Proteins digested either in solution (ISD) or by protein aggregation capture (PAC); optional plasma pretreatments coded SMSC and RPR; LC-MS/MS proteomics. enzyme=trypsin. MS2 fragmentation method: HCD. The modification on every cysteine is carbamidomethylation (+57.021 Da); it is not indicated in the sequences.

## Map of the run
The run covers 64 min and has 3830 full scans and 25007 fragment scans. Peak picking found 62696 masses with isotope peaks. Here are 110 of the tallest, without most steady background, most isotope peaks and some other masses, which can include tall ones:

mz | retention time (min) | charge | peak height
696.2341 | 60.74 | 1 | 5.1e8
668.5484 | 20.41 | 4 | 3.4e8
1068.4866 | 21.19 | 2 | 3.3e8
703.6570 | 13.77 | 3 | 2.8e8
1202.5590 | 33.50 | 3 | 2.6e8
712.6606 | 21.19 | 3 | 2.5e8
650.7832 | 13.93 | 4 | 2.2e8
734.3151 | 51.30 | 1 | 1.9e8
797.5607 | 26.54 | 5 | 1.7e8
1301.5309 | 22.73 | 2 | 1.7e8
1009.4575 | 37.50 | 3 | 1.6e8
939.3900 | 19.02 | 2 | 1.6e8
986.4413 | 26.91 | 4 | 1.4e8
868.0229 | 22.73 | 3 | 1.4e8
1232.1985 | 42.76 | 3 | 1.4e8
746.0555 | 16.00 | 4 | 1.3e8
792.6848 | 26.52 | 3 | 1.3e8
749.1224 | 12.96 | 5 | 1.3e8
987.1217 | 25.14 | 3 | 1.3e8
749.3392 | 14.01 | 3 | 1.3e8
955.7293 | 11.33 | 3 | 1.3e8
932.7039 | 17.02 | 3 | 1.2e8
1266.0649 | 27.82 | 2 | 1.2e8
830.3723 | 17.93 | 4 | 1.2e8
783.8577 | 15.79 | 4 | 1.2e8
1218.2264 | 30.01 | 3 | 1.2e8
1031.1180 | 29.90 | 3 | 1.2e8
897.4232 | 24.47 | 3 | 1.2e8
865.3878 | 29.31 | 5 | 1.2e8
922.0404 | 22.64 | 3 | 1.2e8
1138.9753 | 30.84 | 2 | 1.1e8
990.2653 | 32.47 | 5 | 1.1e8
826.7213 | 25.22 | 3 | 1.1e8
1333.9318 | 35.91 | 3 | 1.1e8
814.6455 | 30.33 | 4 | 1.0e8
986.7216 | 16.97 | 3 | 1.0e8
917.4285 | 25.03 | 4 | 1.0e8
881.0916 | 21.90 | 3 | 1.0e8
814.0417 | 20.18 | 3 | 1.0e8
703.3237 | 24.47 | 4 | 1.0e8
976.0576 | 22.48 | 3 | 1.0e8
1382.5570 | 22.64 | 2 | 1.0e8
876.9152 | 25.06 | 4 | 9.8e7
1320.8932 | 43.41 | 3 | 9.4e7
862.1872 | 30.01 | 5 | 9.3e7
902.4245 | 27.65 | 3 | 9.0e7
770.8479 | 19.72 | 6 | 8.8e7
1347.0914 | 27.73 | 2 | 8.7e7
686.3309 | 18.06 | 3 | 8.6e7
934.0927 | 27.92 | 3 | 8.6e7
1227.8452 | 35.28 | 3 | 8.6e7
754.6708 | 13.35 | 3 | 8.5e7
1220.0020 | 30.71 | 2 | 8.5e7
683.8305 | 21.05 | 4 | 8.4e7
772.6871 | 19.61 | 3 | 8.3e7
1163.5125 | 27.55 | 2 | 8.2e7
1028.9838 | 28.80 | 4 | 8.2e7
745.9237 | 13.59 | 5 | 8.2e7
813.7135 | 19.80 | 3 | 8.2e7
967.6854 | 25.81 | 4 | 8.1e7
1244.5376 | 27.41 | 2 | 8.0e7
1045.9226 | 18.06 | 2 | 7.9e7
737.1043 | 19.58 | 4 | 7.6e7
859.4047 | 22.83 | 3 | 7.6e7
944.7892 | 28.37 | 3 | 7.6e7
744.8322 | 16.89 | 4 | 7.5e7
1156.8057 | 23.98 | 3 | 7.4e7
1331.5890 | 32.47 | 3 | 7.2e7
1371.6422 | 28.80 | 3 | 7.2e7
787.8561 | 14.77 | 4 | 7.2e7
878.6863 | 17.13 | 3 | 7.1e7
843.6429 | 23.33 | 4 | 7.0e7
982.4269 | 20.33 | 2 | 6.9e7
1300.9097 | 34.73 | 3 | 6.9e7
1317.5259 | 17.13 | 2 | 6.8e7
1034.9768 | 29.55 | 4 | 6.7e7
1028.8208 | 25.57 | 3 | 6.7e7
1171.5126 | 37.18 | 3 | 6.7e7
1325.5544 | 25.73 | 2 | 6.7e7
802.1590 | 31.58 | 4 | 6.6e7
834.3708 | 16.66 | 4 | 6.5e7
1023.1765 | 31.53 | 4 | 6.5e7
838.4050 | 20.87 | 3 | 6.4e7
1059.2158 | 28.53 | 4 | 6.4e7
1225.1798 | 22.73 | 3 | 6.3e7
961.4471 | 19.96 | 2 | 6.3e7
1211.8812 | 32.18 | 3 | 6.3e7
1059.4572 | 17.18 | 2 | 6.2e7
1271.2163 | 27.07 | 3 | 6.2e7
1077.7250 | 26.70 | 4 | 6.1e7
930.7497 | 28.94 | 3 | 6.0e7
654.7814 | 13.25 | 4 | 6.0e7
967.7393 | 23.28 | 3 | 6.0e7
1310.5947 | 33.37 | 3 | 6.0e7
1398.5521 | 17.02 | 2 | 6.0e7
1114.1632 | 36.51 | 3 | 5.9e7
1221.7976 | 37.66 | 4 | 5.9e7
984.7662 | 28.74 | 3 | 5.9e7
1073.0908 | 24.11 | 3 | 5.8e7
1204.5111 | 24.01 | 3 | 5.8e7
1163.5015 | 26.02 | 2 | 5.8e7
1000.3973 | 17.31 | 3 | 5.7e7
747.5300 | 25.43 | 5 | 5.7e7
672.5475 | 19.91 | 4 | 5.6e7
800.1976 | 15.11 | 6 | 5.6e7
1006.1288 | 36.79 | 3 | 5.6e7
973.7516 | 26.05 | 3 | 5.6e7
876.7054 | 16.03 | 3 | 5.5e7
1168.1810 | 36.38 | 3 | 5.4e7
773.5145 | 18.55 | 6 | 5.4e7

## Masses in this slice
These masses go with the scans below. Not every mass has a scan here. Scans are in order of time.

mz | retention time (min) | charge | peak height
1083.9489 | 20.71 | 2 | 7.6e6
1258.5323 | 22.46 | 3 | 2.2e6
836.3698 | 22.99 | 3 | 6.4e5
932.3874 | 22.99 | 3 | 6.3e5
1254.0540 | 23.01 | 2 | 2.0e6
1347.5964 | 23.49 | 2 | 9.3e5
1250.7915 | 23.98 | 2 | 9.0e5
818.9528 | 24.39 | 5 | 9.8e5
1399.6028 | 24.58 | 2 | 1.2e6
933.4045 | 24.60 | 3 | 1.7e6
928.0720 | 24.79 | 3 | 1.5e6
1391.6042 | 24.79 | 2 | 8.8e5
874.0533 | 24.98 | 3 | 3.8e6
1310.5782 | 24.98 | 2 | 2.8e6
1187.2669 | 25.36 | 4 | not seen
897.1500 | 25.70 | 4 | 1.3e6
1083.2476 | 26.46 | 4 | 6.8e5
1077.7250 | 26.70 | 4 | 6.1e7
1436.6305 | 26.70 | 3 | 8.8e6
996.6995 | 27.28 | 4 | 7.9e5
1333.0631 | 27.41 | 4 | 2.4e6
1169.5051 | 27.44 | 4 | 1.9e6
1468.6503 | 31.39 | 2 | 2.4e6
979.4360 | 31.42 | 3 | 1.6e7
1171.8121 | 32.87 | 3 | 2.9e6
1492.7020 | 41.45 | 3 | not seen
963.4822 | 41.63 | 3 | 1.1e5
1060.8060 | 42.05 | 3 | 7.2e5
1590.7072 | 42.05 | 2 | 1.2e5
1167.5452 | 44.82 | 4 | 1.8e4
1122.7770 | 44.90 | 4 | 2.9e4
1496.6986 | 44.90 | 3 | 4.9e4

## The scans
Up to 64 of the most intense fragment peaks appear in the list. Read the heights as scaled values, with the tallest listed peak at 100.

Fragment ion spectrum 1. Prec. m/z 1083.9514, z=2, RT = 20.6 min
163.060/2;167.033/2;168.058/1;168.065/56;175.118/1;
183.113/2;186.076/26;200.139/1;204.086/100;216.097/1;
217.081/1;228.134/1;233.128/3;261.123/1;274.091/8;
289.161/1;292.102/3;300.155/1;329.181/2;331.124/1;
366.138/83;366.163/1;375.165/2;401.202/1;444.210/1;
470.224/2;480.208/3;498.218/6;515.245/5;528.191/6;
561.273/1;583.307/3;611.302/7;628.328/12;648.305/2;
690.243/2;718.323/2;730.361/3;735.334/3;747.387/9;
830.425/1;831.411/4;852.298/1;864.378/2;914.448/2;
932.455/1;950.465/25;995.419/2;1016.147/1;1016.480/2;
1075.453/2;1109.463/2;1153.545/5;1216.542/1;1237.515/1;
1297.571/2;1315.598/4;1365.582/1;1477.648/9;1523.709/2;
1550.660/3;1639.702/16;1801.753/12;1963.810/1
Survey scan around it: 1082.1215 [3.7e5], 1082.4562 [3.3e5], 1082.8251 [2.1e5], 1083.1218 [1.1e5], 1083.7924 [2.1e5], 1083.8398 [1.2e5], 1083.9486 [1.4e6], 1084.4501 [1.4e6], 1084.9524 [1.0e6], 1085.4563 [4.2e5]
Annotated peaks: 175.118 y1 +R | 289.161 y3 +GG | 561.273 y6 +GSQ | 648.305 y7 +S | 735.334 y8 +S | 864.378 y9 +E | 995.419 y10 +M | 498.218 y10++ | 1109.463 y11 +N | 1237.515 y12 +Q | 1365.582 y13 +Q | 1550.660 y15 +GQ | 261.123 b2 +PY | 375.165 b3 +N | 233.128 a2 | 1075.453 precursor-NH3++
ID: PYNNQGQQQNMESSGSQGGR
Confidence: high

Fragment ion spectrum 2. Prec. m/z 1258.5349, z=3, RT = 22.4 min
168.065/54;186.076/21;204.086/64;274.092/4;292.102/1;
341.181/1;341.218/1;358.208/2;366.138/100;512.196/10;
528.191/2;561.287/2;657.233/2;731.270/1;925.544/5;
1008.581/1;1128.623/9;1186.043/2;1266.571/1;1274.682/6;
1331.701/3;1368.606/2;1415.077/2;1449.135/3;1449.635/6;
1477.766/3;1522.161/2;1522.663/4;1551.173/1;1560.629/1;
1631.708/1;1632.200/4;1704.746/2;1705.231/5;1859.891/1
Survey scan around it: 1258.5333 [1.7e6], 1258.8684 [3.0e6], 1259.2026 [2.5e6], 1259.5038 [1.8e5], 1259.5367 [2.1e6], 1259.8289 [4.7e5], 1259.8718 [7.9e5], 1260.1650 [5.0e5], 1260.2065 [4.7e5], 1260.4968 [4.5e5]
Annotated peaks: 358.208 y3 +PNK | 341.218 b3 +LLN | 341.181 y3-NH3 | 168.065 HexNAc-2H2O oxonium | 186.076 HexNAc-H2O oxonium | 204.086 HexNAc oxonium | 366.138 HexHexNAc oxonium | 512.196 HexHexNAcFuc oxonium | 528.191 Hex2HexNAc oxonium | 925.544 Y0 | 1128.623 Y1 | 1274.682 Y1+Fuc | 1331.701 Y2 | 1477.766 Y2+Fuc
ID: LLNINPNK plus an N-glycan near 2848 Da; its composition is open
Confidence: high

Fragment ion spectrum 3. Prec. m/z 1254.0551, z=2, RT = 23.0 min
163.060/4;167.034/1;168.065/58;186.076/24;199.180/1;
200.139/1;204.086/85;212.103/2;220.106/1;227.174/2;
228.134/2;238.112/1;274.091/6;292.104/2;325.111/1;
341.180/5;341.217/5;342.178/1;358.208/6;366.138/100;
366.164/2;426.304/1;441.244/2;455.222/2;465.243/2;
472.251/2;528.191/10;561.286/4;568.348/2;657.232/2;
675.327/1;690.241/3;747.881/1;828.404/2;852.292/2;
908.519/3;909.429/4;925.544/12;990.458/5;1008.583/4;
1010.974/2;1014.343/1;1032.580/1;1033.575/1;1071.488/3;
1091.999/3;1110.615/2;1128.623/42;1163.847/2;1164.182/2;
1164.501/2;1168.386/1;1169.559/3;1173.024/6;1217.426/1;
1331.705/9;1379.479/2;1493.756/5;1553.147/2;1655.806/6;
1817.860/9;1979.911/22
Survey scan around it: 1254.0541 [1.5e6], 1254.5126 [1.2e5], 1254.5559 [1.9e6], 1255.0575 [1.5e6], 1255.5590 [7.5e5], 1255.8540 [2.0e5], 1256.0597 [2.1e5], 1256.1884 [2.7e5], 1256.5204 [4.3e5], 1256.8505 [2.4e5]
Annotated peaks: 358.208 y3 +PNK | 472.251 y4 +N | 227.174 b2 +LL | 341.217 b3 +N | 568.348 b5 +IN | 341.180 y3-NH3 | 455.222 y4-NH3 | 199.180 a2 | 168.065 HexNAc-2H2O oxonium | 186.076 HexNAc-H2O oxonium | 204.086 HexNAc oxonium | 366.138 HexHexNAc oxonium | 528.191 Hex2HexNAc oxonium | 828.404 Y4++ | 909.429 Y5++ | 925.544 Y0 | 1128.623 Y1 | 1331.705 Y2 | 1493.756 Y3 | 1655.806 Y4 | 1817.860 Y5 | 200.139 internal LN-CO | 212.103 internal NP | 228.134 internal LN | 342.178 internal NIN
ID: LLNINPNK, glycosylated (about 1582 Da of glycan, composition uncertain)
Confidence: high

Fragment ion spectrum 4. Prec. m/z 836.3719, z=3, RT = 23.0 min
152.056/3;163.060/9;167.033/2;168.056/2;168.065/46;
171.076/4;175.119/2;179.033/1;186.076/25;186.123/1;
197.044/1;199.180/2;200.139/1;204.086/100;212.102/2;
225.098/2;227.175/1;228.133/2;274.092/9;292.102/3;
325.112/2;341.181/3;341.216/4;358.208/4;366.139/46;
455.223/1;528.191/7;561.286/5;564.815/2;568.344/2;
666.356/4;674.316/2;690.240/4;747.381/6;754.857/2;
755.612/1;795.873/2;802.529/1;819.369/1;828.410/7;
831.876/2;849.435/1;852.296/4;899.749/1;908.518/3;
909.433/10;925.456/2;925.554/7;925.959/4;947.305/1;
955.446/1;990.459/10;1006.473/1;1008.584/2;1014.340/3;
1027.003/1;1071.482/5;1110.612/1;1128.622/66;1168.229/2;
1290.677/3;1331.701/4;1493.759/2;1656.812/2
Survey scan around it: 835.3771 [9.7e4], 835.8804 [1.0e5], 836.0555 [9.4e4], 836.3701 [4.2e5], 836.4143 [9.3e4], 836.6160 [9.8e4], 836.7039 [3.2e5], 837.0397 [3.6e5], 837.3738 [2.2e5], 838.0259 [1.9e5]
Annotated peaks: 358.208 y3 +PNK | 227.175 b2 +LL | 341.216 b3 +N | 568.344 b5 +IN | 341.181 y3-NH3 | 455.223 y4-NH3 | 199.180 a2 | 168.065 HexNAc-2H2O oxonium | 186.076 HexNAc-H2O oxonium | 204.086 HexNAc oxonium | 366.139 HexHexNAc oxonium | 528.191 Hex2HexNAc oxonium | 564.815 Y1++ | 666.356 Y2++ | 747.381 Y3++ | 828.410 Y4++ | 909.433 Y5++ | 925.554 Y0 | 1128.622 Y1 | 1331.701 Y2 | 1493.759 Y3 | 200.139 internal LN-CO | 212.102 internal NP | 228.133 internal LN
ID: LLNINPNK plus an N-glycan near 1582 Da; its composition is open
Confidence: high

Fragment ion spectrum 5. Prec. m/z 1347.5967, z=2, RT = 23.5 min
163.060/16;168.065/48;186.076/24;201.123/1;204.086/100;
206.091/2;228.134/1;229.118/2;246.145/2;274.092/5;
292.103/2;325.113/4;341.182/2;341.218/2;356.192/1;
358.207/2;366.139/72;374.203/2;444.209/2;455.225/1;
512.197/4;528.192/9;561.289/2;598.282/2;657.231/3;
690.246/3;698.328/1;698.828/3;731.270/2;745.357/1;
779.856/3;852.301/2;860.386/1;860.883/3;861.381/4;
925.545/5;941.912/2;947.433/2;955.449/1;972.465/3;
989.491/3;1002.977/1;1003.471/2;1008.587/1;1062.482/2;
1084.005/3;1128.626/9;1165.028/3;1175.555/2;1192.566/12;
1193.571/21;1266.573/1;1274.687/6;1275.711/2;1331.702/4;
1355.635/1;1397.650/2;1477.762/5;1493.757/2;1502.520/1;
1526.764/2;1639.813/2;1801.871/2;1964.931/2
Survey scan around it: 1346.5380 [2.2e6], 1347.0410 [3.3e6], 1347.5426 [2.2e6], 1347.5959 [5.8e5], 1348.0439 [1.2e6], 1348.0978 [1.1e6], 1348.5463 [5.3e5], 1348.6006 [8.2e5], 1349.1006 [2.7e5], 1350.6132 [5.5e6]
Annotated peaks: 358.207 y3 +PNK | 341.218 b3 +LLN | 341.182 y3-NH3 | 455.225 y4-NH3 | 168.065 HexNAc-2H2O oxonium | 186.076 HexNAc-H2O oxonium | 204.086 HexNAc oxonium | 366.139 HexHexNAc oxonium | 512.197 HexHexNAcFuc oxonium | 528.192 Hex2HexNAc oxonium | 925.545 Y0 | 1128.626 Y1 | 1274.687 Y1+Fuc | 1331.702 Y2 | 1477.762 Y2+Fuc | 1493.757 Y3 | 228.134 internal LN
ID: LLNINPNK plus an N-glycan near 1769 Da; its composition is open
Confidence: high

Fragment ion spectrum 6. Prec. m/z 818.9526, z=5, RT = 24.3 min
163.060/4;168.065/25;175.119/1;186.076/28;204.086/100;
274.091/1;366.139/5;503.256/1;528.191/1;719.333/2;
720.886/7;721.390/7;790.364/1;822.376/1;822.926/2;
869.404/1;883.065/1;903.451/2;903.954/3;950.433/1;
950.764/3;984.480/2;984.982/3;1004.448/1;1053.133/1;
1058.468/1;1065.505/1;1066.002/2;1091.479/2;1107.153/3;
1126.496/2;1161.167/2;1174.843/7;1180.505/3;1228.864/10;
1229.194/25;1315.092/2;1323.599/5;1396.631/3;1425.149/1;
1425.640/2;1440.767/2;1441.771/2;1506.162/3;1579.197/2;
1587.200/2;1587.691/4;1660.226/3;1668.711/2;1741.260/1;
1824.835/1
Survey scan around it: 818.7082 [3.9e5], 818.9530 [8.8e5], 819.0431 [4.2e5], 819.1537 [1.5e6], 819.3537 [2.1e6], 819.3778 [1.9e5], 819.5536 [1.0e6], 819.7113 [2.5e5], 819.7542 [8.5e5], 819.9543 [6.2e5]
Annotated peaks: none
ID: no confident match

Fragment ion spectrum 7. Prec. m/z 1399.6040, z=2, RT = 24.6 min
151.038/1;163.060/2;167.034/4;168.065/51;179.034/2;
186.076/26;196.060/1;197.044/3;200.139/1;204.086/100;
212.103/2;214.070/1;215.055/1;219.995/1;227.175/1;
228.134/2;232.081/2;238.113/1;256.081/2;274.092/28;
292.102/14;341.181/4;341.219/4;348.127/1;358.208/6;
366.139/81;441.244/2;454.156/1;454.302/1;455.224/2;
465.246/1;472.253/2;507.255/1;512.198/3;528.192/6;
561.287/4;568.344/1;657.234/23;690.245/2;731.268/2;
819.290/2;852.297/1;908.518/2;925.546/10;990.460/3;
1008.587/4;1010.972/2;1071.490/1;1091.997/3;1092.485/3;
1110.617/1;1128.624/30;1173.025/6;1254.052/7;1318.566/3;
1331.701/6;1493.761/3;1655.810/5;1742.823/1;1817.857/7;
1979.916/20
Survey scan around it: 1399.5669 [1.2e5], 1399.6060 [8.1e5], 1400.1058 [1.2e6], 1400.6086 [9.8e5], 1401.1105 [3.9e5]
Annotated peaks: 358.208 y3 +PNK | 472.253 y4 +N | 227.175 b2 +LL | 341.219 b3 +N | 454.302 b4 +I | 568.344 b5 +N | 341.181 y3-NH3 | 455.224 y4-NH3 | 168.065 HexNAc-2H2O oxonium | 186.076 HexNAc-H2O oxonium | 204.086 HexNAc oxonium | 274.092 NeuAc-H2O oxonium | 292.102 NeuAc oxonium | 366.139 HexHexNAc oxonium | 528.192 Hex2HexNAc oxonium | 657.234 HexHexNAcNeuAc oxonium | 925.546 Y0 | 1128.624 Y1 | 1331.701 Y2 | 1493.761 Y3 | 1655.810 Y4 | 1817.857 Y5 | 200.139 internal LN-CO | 212.103 internal NP | 228.134 internal LN
ID: LLNINPNK plus an N-glycan near 1873 Da; its composition is open
Confidence: high

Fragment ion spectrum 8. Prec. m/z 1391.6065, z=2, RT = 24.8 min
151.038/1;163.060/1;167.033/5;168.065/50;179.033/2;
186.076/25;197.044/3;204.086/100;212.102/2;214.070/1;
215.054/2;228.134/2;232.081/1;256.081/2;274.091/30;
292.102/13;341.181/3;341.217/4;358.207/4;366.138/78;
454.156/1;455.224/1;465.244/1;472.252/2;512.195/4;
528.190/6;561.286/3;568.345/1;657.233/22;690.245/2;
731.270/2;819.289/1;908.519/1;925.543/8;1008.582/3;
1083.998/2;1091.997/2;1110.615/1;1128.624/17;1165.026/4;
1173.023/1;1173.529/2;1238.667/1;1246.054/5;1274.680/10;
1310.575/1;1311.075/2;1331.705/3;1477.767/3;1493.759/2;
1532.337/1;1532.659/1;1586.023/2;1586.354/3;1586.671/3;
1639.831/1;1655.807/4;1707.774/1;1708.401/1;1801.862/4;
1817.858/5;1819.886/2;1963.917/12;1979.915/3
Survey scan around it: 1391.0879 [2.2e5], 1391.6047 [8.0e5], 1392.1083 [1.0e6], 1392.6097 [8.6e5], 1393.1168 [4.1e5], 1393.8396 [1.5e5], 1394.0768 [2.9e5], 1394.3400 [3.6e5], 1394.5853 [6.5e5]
Annotated peaks: 358.207 y3 +PNK | 472.252 y4 +N | 341.217 b3 +LLN | 568.345 b5 +IN | 341.181 y3-NH3 | 455.224 y4-NH3 | 168.065 HexNAc-2H2O oxonium | 186.076 HexNAc-H2O oxonium | 204.086 HexNAc oxonium | 274.091 NeuAc-H2O oxonium | 292.102 NeuAc oxonium | 366.138 HexHexNAc oxonium | 512.195 HexHexNAcFuc oxonium | 528.190 Hex2HexNAc oxonium | 657.233 HexHexNAcNeuAc oxonium | 925.543 Y0 | 1128.624 Y1 | 1274.680 Y1+Fuc | 1331.705 Y2 | 1477.767 Y2+Fuc | 1493.759 Y3 | 1655.807 Y4 | 1817.858 Y5 | 212.102 internal NP | 228.134 internal LN
ID: LLNINPN[+1856.6556]K
Confidence: high

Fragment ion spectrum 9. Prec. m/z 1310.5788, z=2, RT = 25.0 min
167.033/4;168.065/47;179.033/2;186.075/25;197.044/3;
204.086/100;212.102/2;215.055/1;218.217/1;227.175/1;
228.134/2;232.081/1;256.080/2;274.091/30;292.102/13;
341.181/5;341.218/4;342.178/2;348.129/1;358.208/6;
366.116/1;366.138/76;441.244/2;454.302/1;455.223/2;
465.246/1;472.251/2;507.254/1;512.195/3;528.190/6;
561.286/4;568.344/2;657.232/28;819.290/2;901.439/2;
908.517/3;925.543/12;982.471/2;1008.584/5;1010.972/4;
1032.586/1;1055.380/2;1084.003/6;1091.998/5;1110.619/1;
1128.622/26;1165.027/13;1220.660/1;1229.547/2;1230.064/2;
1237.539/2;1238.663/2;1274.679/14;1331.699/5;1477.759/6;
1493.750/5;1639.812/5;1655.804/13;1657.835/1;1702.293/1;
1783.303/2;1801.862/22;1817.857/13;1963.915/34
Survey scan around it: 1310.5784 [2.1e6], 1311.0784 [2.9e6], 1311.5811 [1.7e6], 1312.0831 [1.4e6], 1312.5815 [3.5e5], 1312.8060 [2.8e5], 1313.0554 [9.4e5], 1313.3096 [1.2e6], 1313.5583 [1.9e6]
Annotated peaks: 358.208 y3 +PNK | 472.251 y4 +N | 227.175 b2 +LL | 341.218 b3 +N | 454.302 b4 +I | 568.344 b5 +N | 341.181 y3-NH3 | 455.223 y4-NH3 | 168.065 HexNAc-2H2O oxonium | 186.075 HexNAc-H2O oxonium | 204.086 HexNAc oxonium | 274.091 NeuAc-H2O oxonium | 292.102 NeuAc oxonium | 366.138 HexHexNAc oxonium | 512.195 HexHexNAcFuc oxonium | 528.190 Hex2HexNAc oxonium | 657.232 HexHexNAcNeuAc oxonium | 925.543 Y0 | 1128.622 Y1 | 1274.679 Y1+Fuc | 1331.699 Y2 | 1477.759 Y2+Fuc | 1493.750 Y3 | 1655.804 Y4 | 1817.857 Y5 | 212.102 internal NP | 228.134 internal LN | 342.178 internal NIN
ID: LLNINPN[+1694.6027]K
Confidence: high

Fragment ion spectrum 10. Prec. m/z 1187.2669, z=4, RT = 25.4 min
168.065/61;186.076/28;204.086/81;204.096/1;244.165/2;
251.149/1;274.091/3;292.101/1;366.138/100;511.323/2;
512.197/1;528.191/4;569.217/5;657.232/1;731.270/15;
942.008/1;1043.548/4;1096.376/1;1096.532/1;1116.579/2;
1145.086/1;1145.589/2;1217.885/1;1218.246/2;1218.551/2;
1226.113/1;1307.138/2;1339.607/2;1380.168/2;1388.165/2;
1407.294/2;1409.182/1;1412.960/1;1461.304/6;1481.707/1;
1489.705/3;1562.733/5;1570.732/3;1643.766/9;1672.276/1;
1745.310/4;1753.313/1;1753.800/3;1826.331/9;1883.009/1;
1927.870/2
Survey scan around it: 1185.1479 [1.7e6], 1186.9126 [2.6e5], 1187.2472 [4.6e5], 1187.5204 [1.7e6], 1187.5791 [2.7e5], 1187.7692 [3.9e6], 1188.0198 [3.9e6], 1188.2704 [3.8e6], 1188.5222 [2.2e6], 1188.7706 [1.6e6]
Annotated peaks: none
ID: no confident match

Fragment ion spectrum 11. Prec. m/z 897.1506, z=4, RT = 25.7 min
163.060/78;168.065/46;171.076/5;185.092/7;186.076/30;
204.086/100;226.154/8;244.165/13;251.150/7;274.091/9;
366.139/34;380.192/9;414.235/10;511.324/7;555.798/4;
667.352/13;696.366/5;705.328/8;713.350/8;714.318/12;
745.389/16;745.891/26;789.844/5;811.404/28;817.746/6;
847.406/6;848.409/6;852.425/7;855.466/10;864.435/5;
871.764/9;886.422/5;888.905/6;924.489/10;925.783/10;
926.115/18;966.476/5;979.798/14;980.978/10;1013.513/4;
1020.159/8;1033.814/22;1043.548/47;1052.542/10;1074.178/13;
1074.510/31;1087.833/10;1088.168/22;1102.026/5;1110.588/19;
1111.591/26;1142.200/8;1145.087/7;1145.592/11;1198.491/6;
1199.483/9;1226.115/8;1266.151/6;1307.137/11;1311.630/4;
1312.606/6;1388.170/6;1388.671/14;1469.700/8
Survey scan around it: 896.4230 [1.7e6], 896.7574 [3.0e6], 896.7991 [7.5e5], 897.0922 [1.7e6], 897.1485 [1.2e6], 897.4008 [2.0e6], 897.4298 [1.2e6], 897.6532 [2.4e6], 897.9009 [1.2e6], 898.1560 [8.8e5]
Annotated peaks: none
ID: unassigned

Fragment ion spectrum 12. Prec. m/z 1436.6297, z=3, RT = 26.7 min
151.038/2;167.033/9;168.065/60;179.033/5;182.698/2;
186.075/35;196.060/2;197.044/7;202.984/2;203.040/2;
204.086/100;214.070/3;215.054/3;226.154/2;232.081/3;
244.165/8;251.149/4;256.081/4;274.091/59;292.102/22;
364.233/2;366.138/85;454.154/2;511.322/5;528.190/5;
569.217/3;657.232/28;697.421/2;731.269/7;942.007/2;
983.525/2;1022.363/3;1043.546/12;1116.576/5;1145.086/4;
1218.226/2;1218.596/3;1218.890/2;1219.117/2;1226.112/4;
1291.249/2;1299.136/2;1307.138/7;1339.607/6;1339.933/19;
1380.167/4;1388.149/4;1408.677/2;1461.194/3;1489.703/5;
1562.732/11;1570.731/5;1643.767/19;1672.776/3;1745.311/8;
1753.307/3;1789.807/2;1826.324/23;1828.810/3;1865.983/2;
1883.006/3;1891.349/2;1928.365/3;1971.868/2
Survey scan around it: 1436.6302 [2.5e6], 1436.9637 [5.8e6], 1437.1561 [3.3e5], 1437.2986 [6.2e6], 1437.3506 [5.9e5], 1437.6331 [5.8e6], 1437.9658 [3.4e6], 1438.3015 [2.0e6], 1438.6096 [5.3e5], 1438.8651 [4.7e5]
Annotated peaks: 244.165 y2 +PK | 511.322 y5 +GPL | 697.421 y7 +SV | 251.149 b2 +LH | 364.233 b3 +I | 226.154 y2-H2O | 168.065 HexNAc-2H2O oxonium | 186.075 HexNAc-H2O oxonium | 204.086 HexNAc oxonium | 274.091 NeuAc-H2O oxonium | 292.102 NeuAc oxonium | 366.138 HexHexNAc oxonium | 528.190 Hex2HexNAc oxonium | 657.232 HexHexNAcNeuAc oxonium | 942.007 Y0++ | 1043.546 Y1++ | 1116.576 Y1+Fuc++ | 1145.086 Y2++ | 1226.112 Y3++ | 1307.138 Y4++ | 1883.006 Y0
ID: LHINHNN[+2424.8671]LTESVGPLPK
Confidence: high

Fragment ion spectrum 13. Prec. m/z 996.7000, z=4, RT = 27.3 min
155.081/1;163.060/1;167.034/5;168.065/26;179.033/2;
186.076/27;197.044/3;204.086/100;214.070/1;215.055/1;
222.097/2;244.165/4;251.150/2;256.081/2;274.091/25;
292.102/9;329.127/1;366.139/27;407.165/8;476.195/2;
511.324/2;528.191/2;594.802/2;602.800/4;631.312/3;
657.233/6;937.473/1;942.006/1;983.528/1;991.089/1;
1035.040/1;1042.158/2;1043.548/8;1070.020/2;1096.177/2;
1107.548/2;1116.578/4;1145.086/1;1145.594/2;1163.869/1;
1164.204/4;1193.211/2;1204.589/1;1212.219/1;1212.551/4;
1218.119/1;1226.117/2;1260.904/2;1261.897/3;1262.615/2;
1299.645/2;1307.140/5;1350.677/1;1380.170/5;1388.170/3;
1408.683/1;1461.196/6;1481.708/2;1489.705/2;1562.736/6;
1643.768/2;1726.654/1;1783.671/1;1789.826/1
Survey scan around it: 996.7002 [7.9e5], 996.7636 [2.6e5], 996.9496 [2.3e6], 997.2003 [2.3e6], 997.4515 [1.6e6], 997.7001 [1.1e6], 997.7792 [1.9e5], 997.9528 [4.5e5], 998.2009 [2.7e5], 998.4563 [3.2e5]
Annotated peaks: none
ID: no reliable match

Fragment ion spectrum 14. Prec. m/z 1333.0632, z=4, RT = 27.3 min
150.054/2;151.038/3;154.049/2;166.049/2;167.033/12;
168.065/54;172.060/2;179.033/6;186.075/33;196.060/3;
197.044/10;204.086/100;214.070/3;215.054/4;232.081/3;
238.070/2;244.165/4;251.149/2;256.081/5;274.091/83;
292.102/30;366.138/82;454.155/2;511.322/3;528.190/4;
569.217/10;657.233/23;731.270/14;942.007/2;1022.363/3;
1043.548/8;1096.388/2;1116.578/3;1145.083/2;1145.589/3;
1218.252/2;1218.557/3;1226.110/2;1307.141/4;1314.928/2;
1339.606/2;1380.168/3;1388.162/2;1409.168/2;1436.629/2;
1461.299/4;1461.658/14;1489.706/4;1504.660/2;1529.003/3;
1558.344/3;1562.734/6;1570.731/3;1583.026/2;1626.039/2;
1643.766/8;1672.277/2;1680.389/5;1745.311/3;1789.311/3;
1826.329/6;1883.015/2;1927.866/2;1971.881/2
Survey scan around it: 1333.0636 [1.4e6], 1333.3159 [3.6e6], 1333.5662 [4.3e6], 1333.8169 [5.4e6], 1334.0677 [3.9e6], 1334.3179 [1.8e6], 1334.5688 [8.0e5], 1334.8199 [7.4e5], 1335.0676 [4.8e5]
Annotated peaks: none
ID: no reliable match

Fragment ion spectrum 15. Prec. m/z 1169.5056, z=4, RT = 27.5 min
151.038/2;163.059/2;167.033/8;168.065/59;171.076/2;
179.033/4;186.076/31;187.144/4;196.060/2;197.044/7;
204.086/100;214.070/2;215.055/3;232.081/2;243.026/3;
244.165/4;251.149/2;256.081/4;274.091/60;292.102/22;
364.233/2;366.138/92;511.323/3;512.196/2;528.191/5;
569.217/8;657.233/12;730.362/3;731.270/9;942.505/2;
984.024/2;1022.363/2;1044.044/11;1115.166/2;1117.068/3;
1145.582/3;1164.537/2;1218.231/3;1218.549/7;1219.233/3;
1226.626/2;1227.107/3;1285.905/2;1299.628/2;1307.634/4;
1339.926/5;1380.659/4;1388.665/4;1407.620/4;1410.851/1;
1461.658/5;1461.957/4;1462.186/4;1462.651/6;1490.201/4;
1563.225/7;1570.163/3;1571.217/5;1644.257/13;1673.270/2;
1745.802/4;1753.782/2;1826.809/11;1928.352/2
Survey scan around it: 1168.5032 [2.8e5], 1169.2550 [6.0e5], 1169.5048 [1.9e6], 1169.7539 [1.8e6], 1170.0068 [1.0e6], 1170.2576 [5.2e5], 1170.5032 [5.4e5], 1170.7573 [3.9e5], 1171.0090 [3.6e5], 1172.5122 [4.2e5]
Annotated peaks: none
ID: not identified

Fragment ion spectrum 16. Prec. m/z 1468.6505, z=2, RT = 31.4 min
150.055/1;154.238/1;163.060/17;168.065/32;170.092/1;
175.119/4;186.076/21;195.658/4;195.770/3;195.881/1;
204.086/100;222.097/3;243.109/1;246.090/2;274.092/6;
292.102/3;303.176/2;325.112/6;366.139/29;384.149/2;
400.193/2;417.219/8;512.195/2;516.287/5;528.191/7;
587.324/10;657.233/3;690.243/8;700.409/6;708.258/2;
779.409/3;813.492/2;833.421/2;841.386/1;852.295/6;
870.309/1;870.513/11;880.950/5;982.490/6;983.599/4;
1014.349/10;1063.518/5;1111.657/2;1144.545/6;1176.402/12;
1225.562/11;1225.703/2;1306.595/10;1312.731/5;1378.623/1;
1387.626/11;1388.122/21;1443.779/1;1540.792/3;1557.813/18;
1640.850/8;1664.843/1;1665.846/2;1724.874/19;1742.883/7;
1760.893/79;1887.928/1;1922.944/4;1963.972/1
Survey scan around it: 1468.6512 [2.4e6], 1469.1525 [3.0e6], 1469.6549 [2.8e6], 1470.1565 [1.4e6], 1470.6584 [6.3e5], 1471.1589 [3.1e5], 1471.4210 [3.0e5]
Annotated peaks: 175.119 y1 +R | 303.176 y2 +Q | 417.219 y3 +N | 516.287 y4 +V | 587.324 y5 +A | 700.409 y6 +L | 813.492 y7 +L | 870.513 y8 +G | 983.599 y9 +L | 1111.657 y10 +Q | 1225.703 y11 +N | 1312.731 y12 +S | 1443.779 y13 +M | 246.090 b2 +NM | 400.193 y3-NH3 | 841.386 b8-NH3 | 168.065 HexNAc-2H2O oxonium | 186.076 HexNAc-H2O oxonium | 204.086 HexNAc oxonium | 366.139 HexHexNAc oxonium | 528.191 Hex2HexNAc oxonium | 779.409 Y0++ | 880.950 Y1++ | 982.490 Y2++ | 1063.518 Y3++ | 1144.545 Y4++ | 1225.562 Y5++ | 1557.813 Y0 | 1760.893 Y1 | 1963.972 Y2 | 243.109 internal NQ
ID: NMSNQLGLLAVNQR, glycosylated (about 1378 Da of glycan, composition uncertain)
Confidence: high

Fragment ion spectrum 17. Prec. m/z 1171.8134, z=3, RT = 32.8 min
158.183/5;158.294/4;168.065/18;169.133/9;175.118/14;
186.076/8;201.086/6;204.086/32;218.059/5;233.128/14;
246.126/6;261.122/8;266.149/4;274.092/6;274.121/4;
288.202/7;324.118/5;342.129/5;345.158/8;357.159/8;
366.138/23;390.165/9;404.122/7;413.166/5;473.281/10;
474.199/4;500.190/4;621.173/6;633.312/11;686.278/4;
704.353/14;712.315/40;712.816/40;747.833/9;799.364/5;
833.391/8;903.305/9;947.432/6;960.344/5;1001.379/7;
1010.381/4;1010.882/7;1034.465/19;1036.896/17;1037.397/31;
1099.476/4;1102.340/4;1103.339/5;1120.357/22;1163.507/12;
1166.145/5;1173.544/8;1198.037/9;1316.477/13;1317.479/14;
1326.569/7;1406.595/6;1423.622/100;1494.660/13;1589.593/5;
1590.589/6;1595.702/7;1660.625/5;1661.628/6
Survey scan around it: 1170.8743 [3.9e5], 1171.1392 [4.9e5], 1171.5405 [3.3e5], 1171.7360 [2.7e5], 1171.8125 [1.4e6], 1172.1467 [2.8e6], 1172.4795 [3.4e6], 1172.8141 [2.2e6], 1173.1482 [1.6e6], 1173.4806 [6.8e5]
Annotated peaks: 175.118 y1 +R | 288.202 y2 +L | 473.281 y4 +GQ | 633.312 y5 +C | 704.353 y6 +A | 833.391 y7 +E | 947.432 y8 +N | 1034.465 y9 +S | 1163.507 y10 +E | 1326.569 y11 +Y | 1423.622 y12 +P | 712.315 y12++ | 1494.660 y13 +A | 747.833 y13++ | 1595.702 y14 +T | 1099.476 y19++ | 218.059 b2 +GC | 404.122 b4 +GE | 621.173 b6 +GC | 903.305 b9 +GPQ | 1120.357 b11 +GC | 1316.477 b13 +PV | 1589.593 b15 +CL | 1660.625 b16 +A | 1406.595 y12-NH3 | 1102.340 b11-H2O | 1103.339 b11-NH3 | 201.086 internal AE | 233.128 internal PY-CO | 246.126 internal CL-CO | 261.122 internal PY | 274.121 internal CL | 345.158 internal CLA | 357.159 internal CPV | 390.165 internal PYE | 474.199 internal CLAE | 712.816 y12++ isotope | 1317.479 b13 isotope | 1590.589 b15 isotope | 1661.628 b16 isotope
ID: GCGEGCGPQGCPVCLAEETAPYESNEACGQLR
Confidence: very high

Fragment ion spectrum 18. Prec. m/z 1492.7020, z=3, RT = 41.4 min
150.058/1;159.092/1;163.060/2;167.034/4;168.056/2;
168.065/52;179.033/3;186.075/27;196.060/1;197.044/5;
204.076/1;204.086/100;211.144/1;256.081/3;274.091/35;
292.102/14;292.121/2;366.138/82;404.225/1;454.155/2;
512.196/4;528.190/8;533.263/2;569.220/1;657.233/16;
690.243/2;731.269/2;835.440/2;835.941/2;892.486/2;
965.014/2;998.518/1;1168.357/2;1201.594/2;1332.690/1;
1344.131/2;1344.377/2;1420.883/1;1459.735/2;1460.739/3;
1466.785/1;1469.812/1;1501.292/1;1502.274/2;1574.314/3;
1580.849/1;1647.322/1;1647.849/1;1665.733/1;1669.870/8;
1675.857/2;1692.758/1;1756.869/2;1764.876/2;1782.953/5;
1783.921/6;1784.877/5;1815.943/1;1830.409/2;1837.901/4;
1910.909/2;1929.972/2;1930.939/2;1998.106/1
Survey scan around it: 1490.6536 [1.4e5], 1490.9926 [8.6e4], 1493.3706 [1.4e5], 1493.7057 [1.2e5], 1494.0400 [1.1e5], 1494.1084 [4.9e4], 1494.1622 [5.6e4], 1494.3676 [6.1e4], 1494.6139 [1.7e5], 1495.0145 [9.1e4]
Annotated peaks: none
ID: unknown

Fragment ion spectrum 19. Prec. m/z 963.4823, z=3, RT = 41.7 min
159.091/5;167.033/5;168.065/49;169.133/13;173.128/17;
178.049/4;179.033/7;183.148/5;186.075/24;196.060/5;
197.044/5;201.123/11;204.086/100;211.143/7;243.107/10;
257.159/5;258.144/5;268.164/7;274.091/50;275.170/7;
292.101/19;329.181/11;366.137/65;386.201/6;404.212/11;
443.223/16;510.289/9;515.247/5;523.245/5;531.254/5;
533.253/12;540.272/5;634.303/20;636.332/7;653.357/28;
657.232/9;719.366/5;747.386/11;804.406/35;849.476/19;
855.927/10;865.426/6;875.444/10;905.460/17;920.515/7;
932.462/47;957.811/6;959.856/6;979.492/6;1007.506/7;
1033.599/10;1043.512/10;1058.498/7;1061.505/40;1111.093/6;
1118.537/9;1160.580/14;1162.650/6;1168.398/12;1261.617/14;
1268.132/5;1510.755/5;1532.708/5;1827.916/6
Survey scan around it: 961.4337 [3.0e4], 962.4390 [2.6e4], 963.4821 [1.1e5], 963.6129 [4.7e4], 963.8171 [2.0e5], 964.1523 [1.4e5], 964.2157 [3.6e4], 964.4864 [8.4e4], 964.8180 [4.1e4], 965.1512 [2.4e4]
Annotated peaks: 275.170 y2 +QK | 404.212 y3 +E | 533.253 y4 +E | 634.303 y5 +T | 747.386 y6 +L | 804.406 y7 +G | 875.444 y8 +A | 932.462 y9 +G | 1061.505 y10 +E | 531.254 y10++ | 1160.580 y11 +V | 1261.617 y12 +T | 1118.537 y21++ | 201.123 b2 +SL | 329.181 b3 +Q | 443.223 b4 +N | 540.272 b5 +P | 653.357 b6 +L | 849.476 b8 +PV | 920.515 b9 +A | 1033.599 b10 +L | 1162.650 b11 +E | 1827.916 b17 | 257.159 y2-H2O | 258.144 y2-NH3 | 386.201 y3-H2O | 515.247 y4-H2O | 523.245 b5-NH3 | 636.332 b6-NH3 | 173.128 a2 | 957.811 precursor-NH3+++ | 183.148 internal PL-CO | 211.143 internal PL | 243.107 internal QN | 268.164 internal PVA | 510.289 internal PVALE
ID: SLQNPLPVALEGCTFTVEGAGLTEEQK
Confidence: very high

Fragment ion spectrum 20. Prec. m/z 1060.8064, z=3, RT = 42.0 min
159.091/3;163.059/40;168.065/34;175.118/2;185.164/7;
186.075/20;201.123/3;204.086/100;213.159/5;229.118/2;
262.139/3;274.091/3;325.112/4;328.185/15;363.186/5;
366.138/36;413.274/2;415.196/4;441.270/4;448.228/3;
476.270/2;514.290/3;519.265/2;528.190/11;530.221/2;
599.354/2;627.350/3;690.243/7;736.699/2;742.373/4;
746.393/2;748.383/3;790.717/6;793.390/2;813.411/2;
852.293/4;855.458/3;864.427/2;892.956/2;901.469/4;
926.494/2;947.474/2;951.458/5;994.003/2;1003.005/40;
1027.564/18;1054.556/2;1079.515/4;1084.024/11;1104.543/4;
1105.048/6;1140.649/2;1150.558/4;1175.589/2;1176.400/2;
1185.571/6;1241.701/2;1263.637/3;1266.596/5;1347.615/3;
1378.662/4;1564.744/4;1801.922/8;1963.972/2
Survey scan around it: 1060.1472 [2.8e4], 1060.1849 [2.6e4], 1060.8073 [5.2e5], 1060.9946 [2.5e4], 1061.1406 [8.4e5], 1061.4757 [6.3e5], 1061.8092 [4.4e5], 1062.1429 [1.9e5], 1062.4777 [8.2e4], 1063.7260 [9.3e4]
Annotated peaks: 262.139 y2 +DK | 363.186 y3 +T | 476.270 y4 +L | 748.383 y7 +SAN | 947.474 y9 +AQ | 1175.589 y11 +DL | 213.159 b2 +VI | 328.185 b3 +D | 441.270 b4 +L | 627.350 b5 +W | 742.373 b6 +D | 855.458 b7 +L | 926.494 b8 +A | 1054.556 b9 +Q | 185.164 a2 | 413.274 a4 | 599.354 a5 | 168.065 HexNAc-2H2O oxonium | 186.075 HexNAc-H2O oxonium | 204.086 HexNAc oxonium | 366.138 HexHexNAc oxonium | 528.190 Hex2HexNAc oxonium | 736.699 Y2+++ | 790.717 Y3+++ | 901.469 Y0++ | 1003.005 Y1++ | 1104.543 Y2++ | 1185.571 Y3++ | 1266.596 Y4++ | 1347.615 Y5++ | 1801.922 Y0 | 201.123 internal ID-CO | 229.118 internal ID | 415.196 internal DLW | 530.221 internal DLWD | 159.091 imm(W) | 1105.048 Y2++ isotope
ID: VIDLWDLAQSANLTDK with an N-glycan of about 1378 Da, composition not settled
Confidence: high

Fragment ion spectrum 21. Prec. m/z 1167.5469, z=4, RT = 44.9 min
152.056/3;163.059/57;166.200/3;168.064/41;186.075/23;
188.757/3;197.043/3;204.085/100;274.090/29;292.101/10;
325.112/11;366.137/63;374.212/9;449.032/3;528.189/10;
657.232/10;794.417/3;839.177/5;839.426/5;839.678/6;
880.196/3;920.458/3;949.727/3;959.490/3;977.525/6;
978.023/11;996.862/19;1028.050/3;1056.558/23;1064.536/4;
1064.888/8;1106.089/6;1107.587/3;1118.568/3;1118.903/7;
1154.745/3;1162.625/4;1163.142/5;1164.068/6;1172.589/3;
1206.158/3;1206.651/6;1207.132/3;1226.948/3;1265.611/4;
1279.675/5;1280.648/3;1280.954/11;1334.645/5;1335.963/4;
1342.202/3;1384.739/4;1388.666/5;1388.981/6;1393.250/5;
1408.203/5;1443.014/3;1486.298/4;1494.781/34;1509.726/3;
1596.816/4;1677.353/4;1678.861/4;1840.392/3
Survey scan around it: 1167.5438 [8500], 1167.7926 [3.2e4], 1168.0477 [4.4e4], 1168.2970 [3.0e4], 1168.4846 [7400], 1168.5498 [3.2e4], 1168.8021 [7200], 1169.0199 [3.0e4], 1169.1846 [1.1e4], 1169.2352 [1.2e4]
Annotated peaks: 374.212 y3 +AQR | 977.525 y18++ | 1028.050 y19++ +T | 1056.558 y20++ +G | 1106.089 y21++ +V | 1162.625 y22++ +L | 1206.158 y23++ +S | 1279.675 y24++ +F | 1206.651 b23++ | 168.064 HexNAc-2H2O oxonium | 186.075 HexNAc-H2O oxonium | 204.085 HexNAc oxonium | 274.090 NeuAc-H2O oxonium | 292.101 NeuAc oxonium | 366.137 HexHexNAc oxonium | 528.189 Hex2HexNAc oxonium | 657.232 HexHexNAcNeuAc oxonium | 839.177 Y3++++ | 996.862 Y1+++ | 1118.568 Y3+++ | 1172.589 Y4+++ | 1393.250 Y0++ | 1494.781 Y1++ | 1677.353 Y3++ | 839.426 Y3++++ isotope | 839.678 Y3++++ 2nd isotope | 978.023 y18++ isotope | 1118.903 Y3+++ isotope
ID: LNFSLVGTPLSAFGNLRPVLAEDAQR, glycosylated (about 1882 Da of glycan, composition uncertain)
Confidence: high

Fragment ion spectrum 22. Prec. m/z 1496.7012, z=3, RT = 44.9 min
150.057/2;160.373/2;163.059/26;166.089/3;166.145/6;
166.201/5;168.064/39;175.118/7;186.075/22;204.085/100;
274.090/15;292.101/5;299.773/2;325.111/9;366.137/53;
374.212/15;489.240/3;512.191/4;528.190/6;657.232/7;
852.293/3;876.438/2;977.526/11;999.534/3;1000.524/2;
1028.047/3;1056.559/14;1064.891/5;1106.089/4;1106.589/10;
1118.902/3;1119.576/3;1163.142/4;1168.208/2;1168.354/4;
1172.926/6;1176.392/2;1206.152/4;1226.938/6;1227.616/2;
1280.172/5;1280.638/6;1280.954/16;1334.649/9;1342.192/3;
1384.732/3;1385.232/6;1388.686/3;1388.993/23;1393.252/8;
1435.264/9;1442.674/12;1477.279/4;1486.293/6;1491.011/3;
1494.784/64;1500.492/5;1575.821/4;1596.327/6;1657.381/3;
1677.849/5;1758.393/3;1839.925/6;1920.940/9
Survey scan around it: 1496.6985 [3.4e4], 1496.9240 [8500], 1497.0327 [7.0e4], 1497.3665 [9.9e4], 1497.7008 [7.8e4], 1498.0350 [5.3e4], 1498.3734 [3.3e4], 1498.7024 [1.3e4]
Annotated peaks: 175.118 y1 +R | 374.212 y3 +AQ | 489.240 y4 +D | 977.526 y18++ | 1028.047 y19++ +T | 1056.559 y20++ +G | 1106.089 y21++ +V | 1206.152 y23++ +SL | 168.064 HexNAc-2H2O oxonium | 186.075 HexNAc-H2O oxonium | 204.085 HexNAc oxonium | 366.137 HexHexNAc oxonium | 528.190 Hex2HexNAc oxonium | 1393.252 Y0++ | 1494.784 Y1++ | 1596.327 Y2++ | 1758.393 Y4++ | 1106.589 y21++ isotope
ID: LNFSLVGTPLSAFGNLRPVLAEDAQR, glycosylated (about 1703 Da of glycan, composition uncertain)
Confidence: high

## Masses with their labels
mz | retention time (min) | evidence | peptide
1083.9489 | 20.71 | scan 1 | PYNNQGQQQNMESSGSQGGR
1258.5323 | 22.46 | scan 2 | LLNINPNK plus an N-glycan near 2848 Da; its composition is open
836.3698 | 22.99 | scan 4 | LLNINPNK with an N-glycan of about 1582 Da, composition not settled
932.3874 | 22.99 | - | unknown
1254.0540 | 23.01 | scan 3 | LLNINPNK with an N-glycan of about 1582 Da, composition not settled
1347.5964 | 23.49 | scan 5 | LLNINPNK, glycosylated (about 1769 Da of glycan, composition uncertain)
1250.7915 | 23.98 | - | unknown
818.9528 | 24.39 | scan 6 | unknown
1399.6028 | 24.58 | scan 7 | LLNINPNK carrying about 1873 Da of N-glycan of unsettled composition
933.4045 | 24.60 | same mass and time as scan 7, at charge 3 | LLNINPNK carrying about 1873 Da of N-glycan of unsettled composition
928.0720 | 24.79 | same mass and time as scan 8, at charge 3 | LLNINPN[+1856.6556]K
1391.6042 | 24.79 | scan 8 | LLNINPN[+1856.6556]K
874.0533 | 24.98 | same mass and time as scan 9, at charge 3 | LLNINPN[+1694.6027]K
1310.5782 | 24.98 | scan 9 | LLNINPN[+1694.6027]K
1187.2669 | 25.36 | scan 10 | unknown
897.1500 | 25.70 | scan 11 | unknown
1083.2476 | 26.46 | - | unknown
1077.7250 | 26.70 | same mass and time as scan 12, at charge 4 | LHINHNN[+2424.8671]LTESVGPLPK
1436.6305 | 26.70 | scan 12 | LHINHNN[+2424.8671]LTESVGPLPK
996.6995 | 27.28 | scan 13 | unknown
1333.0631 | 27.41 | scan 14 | unknown
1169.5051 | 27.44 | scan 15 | unknown
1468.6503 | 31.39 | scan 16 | NMSNQLGLLAVNQR plus an N-glycan near 1378 Da; its composition is open
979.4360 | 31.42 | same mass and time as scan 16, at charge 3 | NMSNQLGLLAVNQR, glycosylated (about 1378 Da of glycan, composition uncertain)
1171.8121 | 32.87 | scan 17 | GCGEGCGPQGCPVCLAEETAPYESNEACGQLR
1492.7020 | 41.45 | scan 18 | unknown
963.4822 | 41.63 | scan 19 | SLQNPLPVALEGCTFTVEGAGLTEEQK
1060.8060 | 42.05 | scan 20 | VIDLWDLAQSANLTDK plus an N-glycan near 1378 Da; its composition is open
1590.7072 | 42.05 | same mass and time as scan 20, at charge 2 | VIDLWDLAQSANLTDK, glycosylated (about 1378 Da of glycan, composition uncertain)
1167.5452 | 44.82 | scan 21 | LNFSLVGTPLSAFGNLRPVLAEDAQR with an N-glycan of about 1882 Da, composition not settled
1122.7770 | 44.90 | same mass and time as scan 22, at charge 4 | LNFSLVGTPLSAFGNLRPVLAEDAQR carrying about 1703 Da of N-glycan of unsettled composition
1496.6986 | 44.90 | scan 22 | LNFSLVGTPLSAFGNLRPVLAEDAQR, glycosylated (about 1703 Da of glycan, composition uncertain)